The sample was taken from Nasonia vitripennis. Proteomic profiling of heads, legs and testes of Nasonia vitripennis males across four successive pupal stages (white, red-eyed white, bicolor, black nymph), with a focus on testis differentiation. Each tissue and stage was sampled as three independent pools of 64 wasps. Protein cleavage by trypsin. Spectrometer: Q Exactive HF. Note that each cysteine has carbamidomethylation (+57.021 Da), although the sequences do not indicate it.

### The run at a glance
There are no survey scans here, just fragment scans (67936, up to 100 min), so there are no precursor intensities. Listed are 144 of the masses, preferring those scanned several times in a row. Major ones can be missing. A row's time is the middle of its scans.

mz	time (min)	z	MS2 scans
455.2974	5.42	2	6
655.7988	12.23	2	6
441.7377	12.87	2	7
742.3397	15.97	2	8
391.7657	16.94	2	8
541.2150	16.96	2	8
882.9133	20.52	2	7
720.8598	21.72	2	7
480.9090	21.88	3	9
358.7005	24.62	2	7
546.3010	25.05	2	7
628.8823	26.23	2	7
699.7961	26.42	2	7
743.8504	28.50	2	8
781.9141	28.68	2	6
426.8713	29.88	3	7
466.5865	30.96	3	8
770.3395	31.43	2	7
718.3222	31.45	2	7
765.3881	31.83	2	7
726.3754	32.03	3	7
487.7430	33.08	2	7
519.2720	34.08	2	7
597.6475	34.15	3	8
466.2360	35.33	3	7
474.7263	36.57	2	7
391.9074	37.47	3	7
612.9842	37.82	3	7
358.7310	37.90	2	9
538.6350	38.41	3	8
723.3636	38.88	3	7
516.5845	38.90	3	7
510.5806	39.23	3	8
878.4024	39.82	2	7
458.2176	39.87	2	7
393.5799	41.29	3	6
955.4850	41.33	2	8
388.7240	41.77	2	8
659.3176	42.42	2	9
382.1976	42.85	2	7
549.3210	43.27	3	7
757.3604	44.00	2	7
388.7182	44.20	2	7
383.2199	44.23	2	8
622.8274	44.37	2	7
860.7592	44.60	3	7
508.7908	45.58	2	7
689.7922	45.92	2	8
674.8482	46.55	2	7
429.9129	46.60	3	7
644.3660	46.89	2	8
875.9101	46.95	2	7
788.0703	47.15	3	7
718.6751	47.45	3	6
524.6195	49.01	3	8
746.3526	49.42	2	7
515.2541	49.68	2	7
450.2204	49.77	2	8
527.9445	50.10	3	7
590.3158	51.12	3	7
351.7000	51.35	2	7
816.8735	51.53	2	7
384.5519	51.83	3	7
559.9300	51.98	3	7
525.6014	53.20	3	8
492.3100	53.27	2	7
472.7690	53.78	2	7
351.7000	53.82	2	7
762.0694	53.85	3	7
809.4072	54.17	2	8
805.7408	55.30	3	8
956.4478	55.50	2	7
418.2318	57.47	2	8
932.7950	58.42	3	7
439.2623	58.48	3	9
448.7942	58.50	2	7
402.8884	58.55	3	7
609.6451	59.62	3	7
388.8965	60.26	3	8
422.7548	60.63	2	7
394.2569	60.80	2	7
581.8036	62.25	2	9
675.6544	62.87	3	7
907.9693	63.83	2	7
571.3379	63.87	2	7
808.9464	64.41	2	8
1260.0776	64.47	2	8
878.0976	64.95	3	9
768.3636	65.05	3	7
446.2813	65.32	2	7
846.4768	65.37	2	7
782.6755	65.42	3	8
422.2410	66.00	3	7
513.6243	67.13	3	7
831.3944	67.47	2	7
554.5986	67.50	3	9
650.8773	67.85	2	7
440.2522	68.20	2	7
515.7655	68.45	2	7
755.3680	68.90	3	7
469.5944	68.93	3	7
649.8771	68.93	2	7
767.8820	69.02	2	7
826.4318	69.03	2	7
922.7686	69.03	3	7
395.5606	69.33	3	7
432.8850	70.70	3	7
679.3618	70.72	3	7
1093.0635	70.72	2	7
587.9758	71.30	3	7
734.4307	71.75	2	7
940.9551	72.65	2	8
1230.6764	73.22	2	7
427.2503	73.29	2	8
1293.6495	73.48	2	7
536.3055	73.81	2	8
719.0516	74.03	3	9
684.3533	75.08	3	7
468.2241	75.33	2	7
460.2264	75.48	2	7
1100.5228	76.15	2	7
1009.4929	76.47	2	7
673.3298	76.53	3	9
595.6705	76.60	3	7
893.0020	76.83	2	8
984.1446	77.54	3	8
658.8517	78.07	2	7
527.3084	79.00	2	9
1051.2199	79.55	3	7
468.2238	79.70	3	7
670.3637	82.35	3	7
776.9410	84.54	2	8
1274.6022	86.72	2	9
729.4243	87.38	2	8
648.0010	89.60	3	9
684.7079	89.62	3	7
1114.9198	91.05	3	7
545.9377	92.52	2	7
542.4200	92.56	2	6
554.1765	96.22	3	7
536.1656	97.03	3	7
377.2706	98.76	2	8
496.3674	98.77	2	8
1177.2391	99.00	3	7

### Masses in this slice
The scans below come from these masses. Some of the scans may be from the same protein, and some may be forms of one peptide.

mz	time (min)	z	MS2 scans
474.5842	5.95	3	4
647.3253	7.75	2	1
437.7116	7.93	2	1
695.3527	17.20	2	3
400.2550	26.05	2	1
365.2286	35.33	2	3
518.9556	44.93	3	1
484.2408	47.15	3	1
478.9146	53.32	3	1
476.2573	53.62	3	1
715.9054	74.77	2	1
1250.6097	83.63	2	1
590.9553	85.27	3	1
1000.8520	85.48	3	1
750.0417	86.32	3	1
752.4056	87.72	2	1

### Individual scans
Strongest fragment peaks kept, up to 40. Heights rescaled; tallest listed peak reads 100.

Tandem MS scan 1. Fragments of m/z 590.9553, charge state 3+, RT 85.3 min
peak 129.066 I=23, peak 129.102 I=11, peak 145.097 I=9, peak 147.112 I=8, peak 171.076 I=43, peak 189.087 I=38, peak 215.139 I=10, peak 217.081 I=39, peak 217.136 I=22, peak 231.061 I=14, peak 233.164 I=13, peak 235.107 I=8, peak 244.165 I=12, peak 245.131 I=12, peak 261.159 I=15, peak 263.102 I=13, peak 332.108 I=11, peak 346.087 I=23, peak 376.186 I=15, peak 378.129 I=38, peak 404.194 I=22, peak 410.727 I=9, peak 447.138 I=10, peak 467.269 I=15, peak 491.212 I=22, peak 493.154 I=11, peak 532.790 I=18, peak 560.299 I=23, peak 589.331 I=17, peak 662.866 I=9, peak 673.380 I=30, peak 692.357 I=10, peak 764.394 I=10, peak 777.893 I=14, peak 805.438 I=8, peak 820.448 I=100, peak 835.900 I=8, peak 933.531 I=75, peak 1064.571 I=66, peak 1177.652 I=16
Ranking:
  TDDDFLMIFLRPCK (near certain)
Identified fragments: {"y1-H2O": 129.102, "y1": 147.112, "a2": 189.087, "b2": 217.081, "int(LM-CO)": 217.136, "int(DD)": 231.061, "int(FL-CO)": 233.164, "int(DF-CO)": 235.107, "int(LM)": 245.131, "int(FL)": 261.159, "int(DF)": 263.102, "b3": 332.108, "int(DDD)": 346.087, "int(DFL)": 376.186, "int(DDF)": 378.129, "y3": 404.194, "y6²⁺": 410.727, "b4": 447.138, "y7²⁺": 467.269, "int(DDFL)": 491.212, "int(DDDF)": 493.154, "y8²⁺": 532.790, "y4": 560.299, "y9²⁺": 589.331, "y10²⁺": 662.866, "y5": 673.380, "y12²⁺": 777.893, "y6": 820.448, "y7": 933.531, "y8": 1064.571, "y9": 1177.652}

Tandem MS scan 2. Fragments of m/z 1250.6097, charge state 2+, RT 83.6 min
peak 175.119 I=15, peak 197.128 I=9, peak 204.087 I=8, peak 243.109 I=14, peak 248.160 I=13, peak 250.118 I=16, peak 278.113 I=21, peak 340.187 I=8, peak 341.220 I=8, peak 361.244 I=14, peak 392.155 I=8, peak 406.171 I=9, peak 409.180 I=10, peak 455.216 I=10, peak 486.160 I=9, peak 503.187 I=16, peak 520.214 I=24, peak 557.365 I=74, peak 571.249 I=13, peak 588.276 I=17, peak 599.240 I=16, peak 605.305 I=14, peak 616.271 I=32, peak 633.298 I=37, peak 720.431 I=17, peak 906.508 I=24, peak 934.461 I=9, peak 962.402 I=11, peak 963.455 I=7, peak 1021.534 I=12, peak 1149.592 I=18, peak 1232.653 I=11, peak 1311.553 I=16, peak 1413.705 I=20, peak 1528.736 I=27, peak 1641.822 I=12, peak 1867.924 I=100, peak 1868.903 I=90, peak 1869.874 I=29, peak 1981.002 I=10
Ranking:
  NYGGQLPEIDYTGADWYPVITK (near certain)
Identified fragments: {"int(PV)": 197.128, "int(GGQ)": 243.109, "y2": 248.160, "a2": 250.118, "b2": 278.113, "int(LPE)": 340.187, "y3": 361.244, "b4": 392.155, "int(YGGQ)": 406.171, "int(PEID)": 455.216, "b5-NH3": 503.187, "b5": 520.214, "y5": 557.365, "a6": 605.305, "b6-NH3": 616.271, "b6": 633.298, "y6": 720.431, "y7": 906.508, "y16²⁺": 934.461, "y8": 1021.534, "y10": 1149.592, "y12": 1413.705, "y13": 1528.736, "y14": 1641.822, "y16": 1867.924, "y17": 1981.002}

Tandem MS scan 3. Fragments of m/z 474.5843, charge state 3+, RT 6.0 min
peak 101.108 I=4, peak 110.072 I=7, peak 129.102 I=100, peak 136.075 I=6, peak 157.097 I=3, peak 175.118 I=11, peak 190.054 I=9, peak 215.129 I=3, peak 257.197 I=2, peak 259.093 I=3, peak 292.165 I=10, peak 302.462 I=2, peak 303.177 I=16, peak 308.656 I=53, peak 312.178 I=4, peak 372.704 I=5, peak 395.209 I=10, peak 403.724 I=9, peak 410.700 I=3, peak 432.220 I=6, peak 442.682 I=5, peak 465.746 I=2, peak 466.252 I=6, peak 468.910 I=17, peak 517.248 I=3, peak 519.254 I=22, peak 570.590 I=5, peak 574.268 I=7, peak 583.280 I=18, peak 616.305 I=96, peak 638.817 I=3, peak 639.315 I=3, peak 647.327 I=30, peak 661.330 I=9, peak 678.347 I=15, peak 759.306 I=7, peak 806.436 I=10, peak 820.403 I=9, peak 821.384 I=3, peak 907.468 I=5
Ranking:
  KKEEYKPSEQR (near certain)
Identified fragments: {"a1": 101.108, "b2²⁺": 129.102, "imm. Y": 136.075, "y1": 175.118, "b2": 257.197, "int(EE)": 259.093, "int(YK)": 292.165, "y2": 303.177, "y5²⁺": 308.656, "y6²⁺": 372.704, "b6-NH3²⁺": 395.209, "b6²⁺": 403.724, "y3": 432.220, "prec-NH3³⁺": 468.910, "y4": 519.254, "y9-H2O²⁺": 574.268, "y9²⁺": 583.280, "y5": 616.305, "y10-NH3²⁺": 638.817, "y10-NH3²⁺ iso1": 639.315, "y10²⁺": 647.327, "b5": 678.347, "b6": 806.436, "y7": 907.468}

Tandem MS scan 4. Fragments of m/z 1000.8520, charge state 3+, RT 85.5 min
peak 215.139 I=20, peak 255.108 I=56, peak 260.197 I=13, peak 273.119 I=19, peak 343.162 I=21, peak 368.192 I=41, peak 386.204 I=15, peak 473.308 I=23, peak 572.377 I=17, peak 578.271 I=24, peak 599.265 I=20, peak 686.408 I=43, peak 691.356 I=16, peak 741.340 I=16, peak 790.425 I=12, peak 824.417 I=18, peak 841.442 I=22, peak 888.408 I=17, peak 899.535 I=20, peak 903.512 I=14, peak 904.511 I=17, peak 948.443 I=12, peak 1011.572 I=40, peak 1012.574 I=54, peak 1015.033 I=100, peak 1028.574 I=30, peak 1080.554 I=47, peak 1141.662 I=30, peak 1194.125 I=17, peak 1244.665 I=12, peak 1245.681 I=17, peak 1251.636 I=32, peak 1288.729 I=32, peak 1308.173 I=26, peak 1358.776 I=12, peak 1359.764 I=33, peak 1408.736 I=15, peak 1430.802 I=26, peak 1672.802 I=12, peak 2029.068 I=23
Ranking:
  NASLLDNLMPEDEKAAFLENNVVNVLK (near certain)
Identified fragments: {"b3-H2O": 255.108, "y2": 260.197, "b3": 273.119, "int(LDN)": 343.162, "b4-H2O": 368.192, "b4": 386.204, "y4": 473.308, "y5": 572.377, "int(PEDEK)": 599.265, "b8-NH3": 824.417, "b8": 841.442, "y8": 899.535, "y18²⁺": 1015.033, "y9": 1028.574, "y19²⁺": 1080.554, "y10": 1141.662, "y21²⁺": 1194.125, "y22²⁺": 1251.636, "y11": 1288.729, "y23²⁺": 1308.173, "y12": 1359.764, "y13": 1430.802, "y18": 2029.068}
Further peaks fit a co-eluting peptide: IDGVEQLNNILVIGMTNR/2 at m/z 1000.04, with y5 578.271, y6 691.356, y7 790.425, y8 903.512

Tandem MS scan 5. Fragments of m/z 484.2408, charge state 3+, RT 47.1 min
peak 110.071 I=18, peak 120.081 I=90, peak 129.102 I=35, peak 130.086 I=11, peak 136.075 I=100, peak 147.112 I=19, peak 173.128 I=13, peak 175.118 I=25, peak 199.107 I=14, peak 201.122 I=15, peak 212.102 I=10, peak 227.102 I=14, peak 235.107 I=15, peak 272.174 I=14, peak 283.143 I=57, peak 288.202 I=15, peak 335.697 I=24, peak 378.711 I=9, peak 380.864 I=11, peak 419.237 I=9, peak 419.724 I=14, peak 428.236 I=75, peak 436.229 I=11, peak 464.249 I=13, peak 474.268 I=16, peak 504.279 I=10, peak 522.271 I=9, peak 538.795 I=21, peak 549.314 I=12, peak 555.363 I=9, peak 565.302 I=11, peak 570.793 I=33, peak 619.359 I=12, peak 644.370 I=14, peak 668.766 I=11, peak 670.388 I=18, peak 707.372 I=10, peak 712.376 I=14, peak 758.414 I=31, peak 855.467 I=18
Ranking:
  FYPESAHALM(+15.99)LR (near certain)
Identified fragments: {"imm. H": 110.071, "imm. F": 120.081, "imm. Y": 136.075, "y1": 175.118, "int(PE-CO)": 199.107, "int(PE)": 227.102, "a2": 283.143, "y2": 288.202, "y6²⁺": 378.711, "y10³⁺": 380.864, "y9²⁺": 522.271, "y10-CH4SO²⁺": 538.795, "y5-CH4SO": 555.363, "y10²⁺": 570.793, "y5": 619.359}

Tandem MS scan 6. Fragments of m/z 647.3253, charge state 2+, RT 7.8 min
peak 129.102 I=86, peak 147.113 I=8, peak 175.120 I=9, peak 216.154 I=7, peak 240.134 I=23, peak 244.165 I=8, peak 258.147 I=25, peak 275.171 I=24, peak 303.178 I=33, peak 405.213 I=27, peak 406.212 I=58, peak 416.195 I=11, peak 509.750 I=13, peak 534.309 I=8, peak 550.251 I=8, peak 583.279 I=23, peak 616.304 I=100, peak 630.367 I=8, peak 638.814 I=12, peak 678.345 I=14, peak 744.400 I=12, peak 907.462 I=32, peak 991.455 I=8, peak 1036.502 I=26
Compared with scan 3, the neutral mass is about 128.10 Da lighter. Recurring here: that scan's y1, y2, y5, y7 and y9²⁺. Moved by the same mass: that scan's b5 to 550.251 (b4 here), b6 to 678.345 (b5 here).
Ranking:
  KEEYKPSEQR (near certain)
Identified fragments: {"y1": 175.120, "b2-H2O": 240.134, "b2": 258.147, "y2": 303.178, "y8-H2O²⁺": 509.750, "b4": 550.251, "y9²⁺": 583.279, "y5": 616.304, "prec-NH3²⁺": 638.814, "b5": 678.345, "y6": 744.400, "y7": 907.462, "y8": 1036.502}

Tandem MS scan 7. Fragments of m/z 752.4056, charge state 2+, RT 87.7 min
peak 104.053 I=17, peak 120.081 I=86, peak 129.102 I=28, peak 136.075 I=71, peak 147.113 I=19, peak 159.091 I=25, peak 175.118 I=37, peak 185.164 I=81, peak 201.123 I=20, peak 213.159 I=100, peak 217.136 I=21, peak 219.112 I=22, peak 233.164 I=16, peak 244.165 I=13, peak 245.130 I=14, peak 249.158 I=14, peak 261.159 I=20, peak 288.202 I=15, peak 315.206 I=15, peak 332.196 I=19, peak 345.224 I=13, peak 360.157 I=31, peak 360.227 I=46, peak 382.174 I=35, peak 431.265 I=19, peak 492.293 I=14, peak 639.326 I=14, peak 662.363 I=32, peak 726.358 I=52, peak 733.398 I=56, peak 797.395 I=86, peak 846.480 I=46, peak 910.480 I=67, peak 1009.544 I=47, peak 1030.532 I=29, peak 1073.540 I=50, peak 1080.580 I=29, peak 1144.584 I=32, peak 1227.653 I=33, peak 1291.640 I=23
Ranking:
  VLFAYLASM(+15.99)FGLR (near certain)
Identified fragments: {"imm. M": 104.053, "imm. F": 120.081, "imm. Y": 136.075, "y1": 175.118, "a2": 185.164, "b2": 213.159, "int(FA)": 219.112, "int(LF-CO)": 233.164, "int(LF)": 261.159, "y2": 288.202, "int(LFA)": 332.196, "y3": 345.224, "b3": 360.227, "int(FAY)": 382.174, "b4": 431.265, "y4": 492.293, "y5": 639.326, "y6-CH4SO": 662.363, "y6": 726.358, "y7-CH4SO": 733.398, "y7": 797.395, "y8-CH4SO": 846.480, "y8": 910.480, "y9-CH4SO": 1009.544, "y9": 1073.540, "y10-CH4SO": 1080.580, "y10": 1144.584, "y11-CH4SO": 1227.653, "y11": 1291.640}

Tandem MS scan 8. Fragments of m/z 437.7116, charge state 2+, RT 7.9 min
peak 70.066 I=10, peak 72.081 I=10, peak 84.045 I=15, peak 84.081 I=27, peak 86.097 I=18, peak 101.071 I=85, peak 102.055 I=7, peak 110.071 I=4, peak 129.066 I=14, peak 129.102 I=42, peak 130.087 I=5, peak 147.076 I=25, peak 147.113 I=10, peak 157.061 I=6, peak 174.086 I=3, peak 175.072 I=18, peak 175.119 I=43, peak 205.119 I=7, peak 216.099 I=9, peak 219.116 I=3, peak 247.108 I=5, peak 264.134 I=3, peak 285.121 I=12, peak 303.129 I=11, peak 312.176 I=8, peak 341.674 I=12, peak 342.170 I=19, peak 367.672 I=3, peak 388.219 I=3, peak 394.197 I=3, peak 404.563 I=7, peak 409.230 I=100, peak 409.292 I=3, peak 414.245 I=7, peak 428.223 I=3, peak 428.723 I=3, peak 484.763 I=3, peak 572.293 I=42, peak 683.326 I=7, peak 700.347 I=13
Ranking:
  SSQYPHR (near certain)
Identified fragments: {"imm. P": 70.066, "imm. Q-NH3": 84.045, "imm. Q": 101.071, "imm. H": 110.071, "a2": 147.076, "b2-H2O": 157.061, "b2": 175.072, "y1": 175.119, "int(SQ)": 216.099, "b3-H2O": 285.121, "b3": 303.129, "y2": 312.176, "y5-NH3²⁺": 342.170, "y6²⁺": 394.197, "y3": 409.230, "y4": 572.293, "y5-NH3": 683.326, "y5": 700.347}

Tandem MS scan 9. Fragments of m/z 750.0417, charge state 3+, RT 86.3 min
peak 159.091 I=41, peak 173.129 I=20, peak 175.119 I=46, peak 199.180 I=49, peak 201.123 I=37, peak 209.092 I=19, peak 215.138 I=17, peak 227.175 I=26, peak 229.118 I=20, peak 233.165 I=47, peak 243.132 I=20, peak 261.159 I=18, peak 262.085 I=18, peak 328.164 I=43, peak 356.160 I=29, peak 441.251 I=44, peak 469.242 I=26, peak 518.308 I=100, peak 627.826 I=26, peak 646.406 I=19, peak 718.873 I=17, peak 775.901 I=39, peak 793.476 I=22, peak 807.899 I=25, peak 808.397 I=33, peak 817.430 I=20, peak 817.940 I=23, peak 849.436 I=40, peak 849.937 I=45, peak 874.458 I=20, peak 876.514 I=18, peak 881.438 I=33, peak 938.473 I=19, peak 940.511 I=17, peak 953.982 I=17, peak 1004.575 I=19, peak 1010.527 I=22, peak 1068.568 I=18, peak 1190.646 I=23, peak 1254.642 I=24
Ranking:
  EPFLFNM(+15.99)VWQM(+15.99)FKPFVR (near certain)
Identified fragments: {"imm. W": 159.091, "y1": 175.119, "b2-H2O": 209.092, "b3-H2O": 356.160, "b4-H2O": 469.242, "y4": 518.308, "y9²⁺": 627.826, "y5": 646.406, "y12-CH4SO²⁺": 775.901, "y6": 793.476, "y12²⁺": 807.899, "y12²⁺ iso1": 808.397, "y13-CH4SO²⁺": 849.436, "y13-CH4SO²⁺ iso1": 849.937, "y7-CH4SO": 876.514, "y13²⁺": 881.438, "y7": 940.511, "y8-CH4SO": 1004.575, "y8": 1068.568, "y9-CH4SO": 1190.646, "y9": 1254.642}

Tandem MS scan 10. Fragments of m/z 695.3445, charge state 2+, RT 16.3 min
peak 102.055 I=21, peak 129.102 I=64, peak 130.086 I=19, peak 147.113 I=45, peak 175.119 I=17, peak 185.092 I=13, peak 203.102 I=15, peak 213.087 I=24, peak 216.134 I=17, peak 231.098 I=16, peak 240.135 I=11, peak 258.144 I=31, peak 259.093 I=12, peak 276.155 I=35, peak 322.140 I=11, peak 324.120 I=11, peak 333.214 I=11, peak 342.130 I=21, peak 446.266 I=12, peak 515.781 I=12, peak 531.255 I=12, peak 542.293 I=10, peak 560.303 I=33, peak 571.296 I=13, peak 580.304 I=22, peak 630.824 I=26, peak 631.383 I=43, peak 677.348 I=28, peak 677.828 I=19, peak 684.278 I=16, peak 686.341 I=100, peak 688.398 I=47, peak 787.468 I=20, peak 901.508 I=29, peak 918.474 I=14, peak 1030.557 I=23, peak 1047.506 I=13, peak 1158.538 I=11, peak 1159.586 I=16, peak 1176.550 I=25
Ranking:
  ETEENVKNGIEK (near certain)
Identified fragments: {"a1": 102.055, "y1-H2O": 129.102, "y1-NH3": 130.086, "y1": 147.113, "a2": 203.102, "b2-H2O": 213.087, "b2": 231.098, "y2-H2O": 258.144, "int(EE)": 259.093, "y2": 276.155, "b3-H2O": 342.130, "y4": 446.266, "y9²⁺": 515.781, "y5-H2O": 542.293, "y5": 560.303, "y10-H2O²⁺": 571.296, "y10²⁺": 580.304, "y11²⁺": 630.824, "b6-H2O": 684.278, "prec-H2O²⁺": 686.341, "y6": 688.398, "y7": 787.468, "y8": 901.508, "y9": 1030.557, "y10": 1159.586}

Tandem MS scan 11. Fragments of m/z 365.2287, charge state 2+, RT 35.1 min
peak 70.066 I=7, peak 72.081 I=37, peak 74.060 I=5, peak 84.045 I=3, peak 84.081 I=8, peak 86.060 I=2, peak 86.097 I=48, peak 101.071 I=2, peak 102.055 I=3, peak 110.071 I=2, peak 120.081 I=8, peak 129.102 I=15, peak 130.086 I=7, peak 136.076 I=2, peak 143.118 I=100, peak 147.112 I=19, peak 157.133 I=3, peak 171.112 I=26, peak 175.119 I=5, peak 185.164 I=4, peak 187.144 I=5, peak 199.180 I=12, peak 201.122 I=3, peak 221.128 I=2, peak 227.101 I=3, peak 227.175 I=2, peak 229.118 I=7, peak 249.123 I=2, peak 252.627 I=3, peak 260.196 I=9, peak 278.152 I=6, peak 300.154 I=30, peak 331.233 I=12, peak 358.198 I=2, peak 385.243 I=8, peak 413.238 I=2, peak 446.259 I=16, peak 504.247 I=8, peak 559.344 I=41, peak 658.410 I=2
Ranking:
  AVIDAIK (near certain)
Identified fragments: {"imm. V": 72.081, "imm. K-NH3": 84.081, "imm. L/I": 86.097, "y1-H2O": 129.102, "y1-NH3": 130.086, "a2": 143.118, "y1": 147.112, "b2": 171.112, "int(ID-CO)": 201.122, "int(ID)": 229.118, "y2": 260.196, "int(IDA)": 300.154, "y3": 331.233, "int(IDAI)": 413.238, "y4": 446.259, "y5": 559.344, "y6": 658.410}

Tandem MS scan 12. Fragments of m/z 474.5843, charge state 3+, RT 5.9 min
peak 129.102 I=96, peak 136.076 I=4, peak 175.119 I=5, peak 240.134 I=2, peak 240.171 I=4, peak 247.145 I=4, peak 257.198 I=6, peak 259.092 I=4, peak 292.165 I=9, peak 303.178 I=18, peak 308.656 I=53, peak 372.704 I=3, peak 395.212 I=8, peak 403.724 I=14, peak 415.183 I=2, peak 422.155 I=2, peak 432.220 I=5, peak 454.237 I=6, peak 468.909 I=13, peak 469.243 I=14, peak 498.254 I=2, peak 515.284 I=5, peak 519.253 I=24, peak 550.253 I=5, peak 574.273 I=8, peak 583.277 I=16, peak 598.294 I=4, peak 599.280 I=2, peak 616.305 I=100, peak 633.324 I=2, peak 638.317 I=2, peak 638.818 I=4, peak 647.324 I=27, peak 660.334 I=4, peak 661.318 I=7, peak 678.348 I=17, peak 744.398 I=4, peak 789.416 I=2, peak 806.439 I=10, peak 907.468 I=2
The same precursor as scan 3 and at about the same time. Shared peaks include that scan's y3, y4, y5, y5²⁺, y6²⁺, y7, y9²⁺ and y10²⁺.
Ranking:
  KKEEYKPSEQR (near certain)
Identified fragments: {"b2²⁺": 129.102, "imm. Y": 136.076, "y1": 175.119, "b2-NH3": 240.171, "b2": 257.198, "int(EE)": 259.092, "int(YK)": 292.165, "y2": 303.178, "y5²⁺": 308.656, "y6²⁺": 372.704, "b6-NH3²⁺": 395.212, "b6²⁺": 403.724, "int(EEY)": 422.155, "y3": 432.220, "y7²⁺": 454.237, "prec-NH3³⁺": 468.909, "prec-NH3³⁺ iso1": 469.243, "b4-NH3": 498.254, "b4": 515.284, "y4": 519.253, "int(KEEY)": 550.253, "y9-H2O²⁺": 574.273, "y9²⁺": 583.277, "y5-H2O": 598.294, "y5-NH3": 599.280, "y5": 616.305, "y10-H2O²⁺": 638.317, "y10-NH3²⁺": 638.818, "y10²⁺": 647.324, "b5-H2O": 660.334, "b5-NH3": 661.318, "b5": 678.348, "y6": 744.398, "b6-NH3": 789.416, "b6": 806.439, "y7": 907.468}

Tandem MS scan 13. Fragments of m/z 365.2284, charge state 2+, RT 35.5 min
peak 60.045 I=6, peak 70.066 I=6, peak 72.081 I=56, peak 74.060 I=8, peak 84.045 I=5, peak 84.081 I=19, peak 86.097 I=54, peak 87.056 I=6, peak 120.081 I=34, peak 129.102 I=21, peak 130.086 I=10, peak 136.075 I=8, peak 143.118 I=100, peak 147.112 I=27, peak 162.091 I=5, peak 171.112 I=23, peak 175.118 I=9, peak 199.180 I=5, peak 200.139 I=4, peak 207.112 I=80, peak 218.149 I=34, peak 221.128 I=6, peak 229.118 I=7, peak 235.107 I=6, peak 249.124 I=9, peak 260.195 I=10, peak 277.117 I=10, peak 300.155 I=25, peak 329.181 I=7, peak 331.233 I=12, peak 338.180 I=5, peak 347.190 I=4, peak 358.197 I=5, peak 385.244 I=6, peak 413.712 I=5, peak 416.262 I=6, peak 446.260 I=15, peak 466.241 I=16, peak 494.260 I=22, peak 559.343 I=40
The same precursor as scan 11 and at about the same time. Shared peaks include scan 11's b2, y1, y2, y3, y4 and y5.
Ranking:
  AVIDAIK (near certain)
Identified fragments: {"imm. V": 72.081, "imm. K-NH3": 84.081, "imm. L/I": 86.097, "y1-H2O": 129.102, "y1-NH3": 130.086, "a2": 143.118, "y1": 147.112, "b2": 171.112, "int(ID)": 229.118, "y2": 260.195, "int(IDA)": 300.155, "y3": 331.233, "y4": 446.260, "y5": 559.343}

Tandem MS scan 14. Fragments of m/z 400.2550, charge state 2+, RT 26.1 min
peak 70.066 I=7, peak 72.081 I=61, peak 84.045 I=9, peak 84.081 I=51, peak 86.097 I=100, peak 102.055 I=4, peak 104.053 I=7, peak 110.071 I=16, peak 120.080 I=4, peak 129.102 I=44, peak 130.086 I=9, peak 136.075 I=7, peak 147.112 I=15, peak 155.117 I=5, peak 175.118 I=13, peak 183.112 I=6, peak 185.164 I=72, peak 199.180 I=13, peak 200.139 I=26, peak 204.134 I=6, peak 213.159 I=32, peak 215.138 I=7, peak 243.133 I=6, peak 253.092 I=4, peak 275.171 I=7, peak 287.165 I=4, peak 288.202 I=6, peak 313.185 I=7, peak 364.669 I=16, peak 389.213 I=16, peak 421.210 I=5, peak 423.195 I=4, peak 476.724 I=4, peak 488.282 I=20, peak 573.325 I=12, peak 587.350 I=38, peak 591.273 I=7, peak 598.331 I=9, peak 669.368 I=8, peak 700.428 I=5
Ranking:
  VLVVNAGK (near certain)
Identified fragments: {"imm. V": 72.081, "imm. K-NH3": 84.081, "imm. L/I": 86.097, "y1-H2O": 129.102, "y1-NH3": 130.086, "y1": 147.112, "a2": 185.164, "y2": 204.134, "b2": 213.159, "y3": 275.171, "int(VVN)": 313.185, "y4": 389.213, "y5": 488.282, "y6": 587.350, "y7": 700.428}

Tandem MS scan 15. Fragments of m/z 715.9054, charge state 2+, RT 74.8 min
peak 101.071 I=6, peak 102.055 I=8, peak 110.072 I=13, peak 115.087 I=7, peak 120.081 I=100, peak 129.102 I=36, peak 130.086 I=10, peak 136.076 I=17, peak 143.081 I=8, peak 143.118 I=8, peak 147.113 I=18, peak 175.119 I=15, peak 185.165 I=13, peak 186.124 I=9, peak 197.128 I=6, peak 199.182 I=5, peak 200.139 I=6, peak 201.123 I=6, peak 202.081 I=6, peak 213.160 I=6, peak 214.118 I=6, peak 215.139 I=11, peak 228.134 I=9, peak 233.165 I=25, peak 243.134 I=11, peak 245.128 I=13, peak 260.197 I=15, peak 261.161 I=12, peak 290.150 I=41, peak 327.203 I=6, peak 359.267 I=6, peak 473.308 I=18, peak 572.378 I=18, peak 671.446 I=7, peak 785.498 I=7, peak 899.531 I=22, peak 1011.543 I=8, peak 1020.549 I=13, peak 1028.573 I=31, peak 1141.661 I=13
Against scan 4, this peptide measures about 1569.74 Da lighter. Recurring here: scan 4's y2, y4, y5, y8, y9 and y10.
Ranking:
  AAFLENNVVNVLK (near certain)
Identified fragments: {"imm. E": 102.055, "a2": 115.087, "imm. F": 120.081, "y1-H2O": 129.102, "y1-NH3": 130.086, "b2": 143.081, "y1": 147.113, "int(VL-CO)": 185.165, "int(NV-CO)": 186.124, "int(VL)": 213.160, "int(NV)": 214.118, "int(LE-CO)": 215.139, "int(FL-CO)": 233.165, "int(LE)": 243.134, "y2": 260.197, "int(FL)": 261.161, "b3": 290.150, "int(NVL)": 327.203, "y3": 359.267, "y4": 473.308, "y5": 572.378, "y6": 671.446, "y8": 899.531, "y9-NH3": 1011.543, "y9": 1028.573, "y10": 1141.661}

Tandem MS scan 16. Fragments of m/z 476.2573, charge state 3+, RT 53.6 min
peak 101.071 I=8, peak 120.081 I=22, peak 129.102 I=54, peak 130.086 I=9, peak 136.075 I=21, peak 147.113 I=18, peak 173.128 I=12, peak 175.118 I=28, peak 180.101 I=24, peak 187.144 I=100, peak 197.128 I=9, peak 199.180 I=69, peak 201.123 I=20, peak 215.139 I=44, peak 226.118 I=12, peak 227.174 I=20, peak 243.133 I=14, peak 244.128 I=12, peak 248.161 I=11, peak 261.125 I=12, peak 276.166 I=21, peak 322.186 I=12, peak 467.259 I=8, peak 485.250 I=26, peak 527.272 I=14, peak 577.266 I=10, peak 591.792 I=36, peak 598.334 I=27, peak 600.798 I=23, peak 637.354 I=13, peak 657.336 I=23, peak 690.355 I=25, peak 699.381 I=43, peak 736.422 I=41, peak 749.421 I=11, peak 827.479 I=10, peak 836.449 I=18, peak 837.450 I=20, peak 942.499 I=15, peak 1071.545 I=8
Ranking:
  LLEEDKTLYFR (near certain)
Identified fragments: {"imm. F": 120.081, "imm. Y": 136.075, "y1": 175.118, "int(TL-CO)": 187.144, "int(TL-H2O)": 197.128, "a2": 199.180, "int(TL)": 215.139, "b2": 227.174, "int(LE)": 243.133, "int(DK)": 244.128, "y2": 322.186, "y3": 485.250, "y8-H2O²⁺": 527.272, "y9-H2O²⁺": 591.792, "y4": 598.334, "y9²⁺": 600.798, "y10²⁺": 657.336, "y5": 699.381, "y6": 827.479, "y8": 1071.545}

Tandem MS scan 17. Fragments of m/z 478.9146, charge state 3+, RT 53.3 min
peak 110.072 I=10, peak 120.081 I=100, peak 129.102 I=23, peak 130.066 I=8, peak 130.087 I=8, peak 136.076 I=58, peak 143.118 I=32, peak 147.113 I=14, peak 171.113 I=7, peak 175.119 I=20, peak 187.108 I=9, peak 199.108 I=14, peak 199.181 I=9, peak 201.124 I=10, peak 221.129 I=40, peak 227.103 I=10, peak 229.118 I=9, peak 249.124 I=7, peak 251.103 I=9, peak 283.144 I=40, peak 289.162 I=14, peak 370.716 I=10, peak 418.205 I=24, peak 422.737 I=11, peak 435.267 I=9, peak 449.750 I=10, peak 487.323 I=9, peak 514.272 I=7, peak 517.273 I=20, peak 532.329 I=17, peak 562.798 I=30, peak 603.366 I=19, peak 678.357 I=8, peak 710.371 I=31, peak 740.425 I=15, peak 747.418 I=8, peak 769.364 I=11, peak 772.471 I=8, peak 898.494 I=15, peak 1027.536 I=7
Against scan 5, the neutral mass is about 15.98 Da lighter. Recurring here: that scan's y1. Shifted by that mass, divided by the ion's charge: scan 5's y5 to 603.366, y6²⁺ to 370.716, y9²⁺ to 514.272, y10²⁺ to 562.798.
Ranking:
  FYPESAHALMLR (very likely)
Identified fragments: {"imm. H": 110.072, "imm. F": 120.081, "imm. Y": 136.076, "y1": 175.119, "int(PE-CO)": 199.108, "int(PE)": 227.103, "a2": 283.144, "y6²⁺": 370.716, "y8²⁺": 449.750, "y9²⁺": 514.272, "y4": 532.329, "y10²⁺": 562.798, "y5": 603.366, "y6": 740.425, "y8": 898.494, "y9": 1027.536}
Further peaks fit a co-eluting peptide: AGHNLEFFVEGGR/3 at m/z 478.24, with y3 289.162, y4 418.205, y5 517.273, b7 769.364

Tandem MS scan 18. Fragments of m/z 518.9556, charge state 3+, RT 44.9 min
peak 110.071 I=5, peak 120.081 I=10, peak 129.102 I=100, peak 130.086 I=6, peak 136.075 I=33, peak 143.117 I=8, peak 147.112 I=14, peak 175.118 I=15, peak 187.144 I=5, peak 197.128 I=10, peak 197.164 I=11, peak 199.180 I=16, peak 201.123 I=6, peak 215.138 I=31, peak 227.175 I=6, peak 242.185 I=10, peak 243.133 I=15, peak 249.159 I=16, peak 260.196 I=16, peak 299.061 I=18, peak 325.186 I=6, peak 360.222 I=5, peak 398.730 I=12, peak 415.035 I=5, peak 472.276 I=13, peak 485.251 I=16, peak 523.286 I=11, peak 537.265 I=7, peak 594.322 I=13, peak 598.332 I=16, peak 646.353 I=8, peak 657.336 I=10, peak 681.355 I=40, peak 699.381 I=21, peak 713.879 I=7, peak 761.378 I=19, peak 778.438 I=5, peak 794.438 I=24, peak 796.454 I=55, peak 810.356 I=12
Against scan 16, this peptide measures about 128.09 Da heavier. Shared peaks include scan 16's y1, y3, y4, y5 and y10²⁺.
Ranking:
  KLLEEDKTLYFR (near certain)
Identified fragments: {"imm. F": 120.081, "imm. Y": 136.075, "y1": 175.118, "b2": 242.185, "y3": 485.251, "y4": 598.332, "y10²⁺": 657.336, "y5": 699.381, "y11²⁺": 713.879}

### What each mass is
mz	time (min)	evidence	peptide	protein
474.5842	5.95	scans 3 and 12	KKEEYKPSEQR	Large ribosomal subunit protein eL6 (A0A7M7QWL5)
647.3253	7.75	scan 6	KEEYKPSEQR	Large ribosomal subunit protein eL6 (A0A7M7QWL5)
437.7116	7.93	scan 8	SSQYPHR	Large ribosomal subunit protein eL6 (A0A7M7QWL5)
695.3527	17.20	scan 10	ETEENVKNGIEK	CRAL-TRIO domain-containing protein (A0A7M7QIM4)
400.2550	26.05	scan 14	VLVVNAGK	CRAL-TRIO domain-containing protein (A0A7M7QIM4)
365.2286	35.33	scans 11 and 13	AVIDAIK	Large ribosomal subunit protein eL6 (A0A7M7QWL5)
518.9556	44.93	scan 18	KLLEEDKTLYFR	CRAL-TRIO domain-containing protein (A0A7M7QIM4)
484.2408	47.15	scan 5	FYPESAHALM(+15.99)LR	CRAL-TRIO domain-containing protein (A0A7M7QIM4)
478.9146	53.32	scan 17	FYPESAHALMLR	CRAL-TRIO domain-containing protein (A0A7M7QIM4)
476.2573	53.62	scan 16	LLEEDKTLYFR	CRAL-TRIO domain-containing protein (A0A7M7QIM4)
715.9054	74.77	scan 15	AAFLENNVVNVLK	CRAL-TRIO domain-containing protein (A0A7M7QIM4)
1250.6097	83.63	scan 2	NYGGQLPEIDYTGADWYPVITK	CRAL-TRIO domain-containing protein (A0A7M7QIM4)
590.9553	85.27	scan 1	TDDDFLMIFLRPCK	CRAL-TRIO domain-containing protein (A0A7M7QIM4)
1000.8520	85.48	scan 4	NASLLDNLMPEDEKAAFLENNVVNVLK	CRAL-TRIO domain-containing protein (A0A7M7QIM4)
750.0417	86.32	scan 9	EPFLFNM(+15.99)VWQM(+15.99)FKPFVR	CRAL-TRIO domain-containing protein (A0A7M7QIM4)
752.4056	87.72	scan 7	VLFAYLASM(+15.99)FGLR	Large ribosomal subunit protein eL6 (A0A7M7QWL5)

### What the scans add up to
- Scans 1, 2, 4, 5, 9, 10, 14, 15, 16, 17 and 18: 10 peptides of CRAL-TRIO domain-containing protein (A0A7M7QIM4). These scans cover residues 25-36, 39-76, 84-110, 119-126, 205-221 and 250-271 of its 288 residues.
- Scans 3, 6, 7, 8, 11, 12 and 13: 5 peptides of Large ribosomal subunit protein eL6 (A0A7M7QWL5). These scans cover residues 218-228, 238-244 and 251-270 of its 273 residues.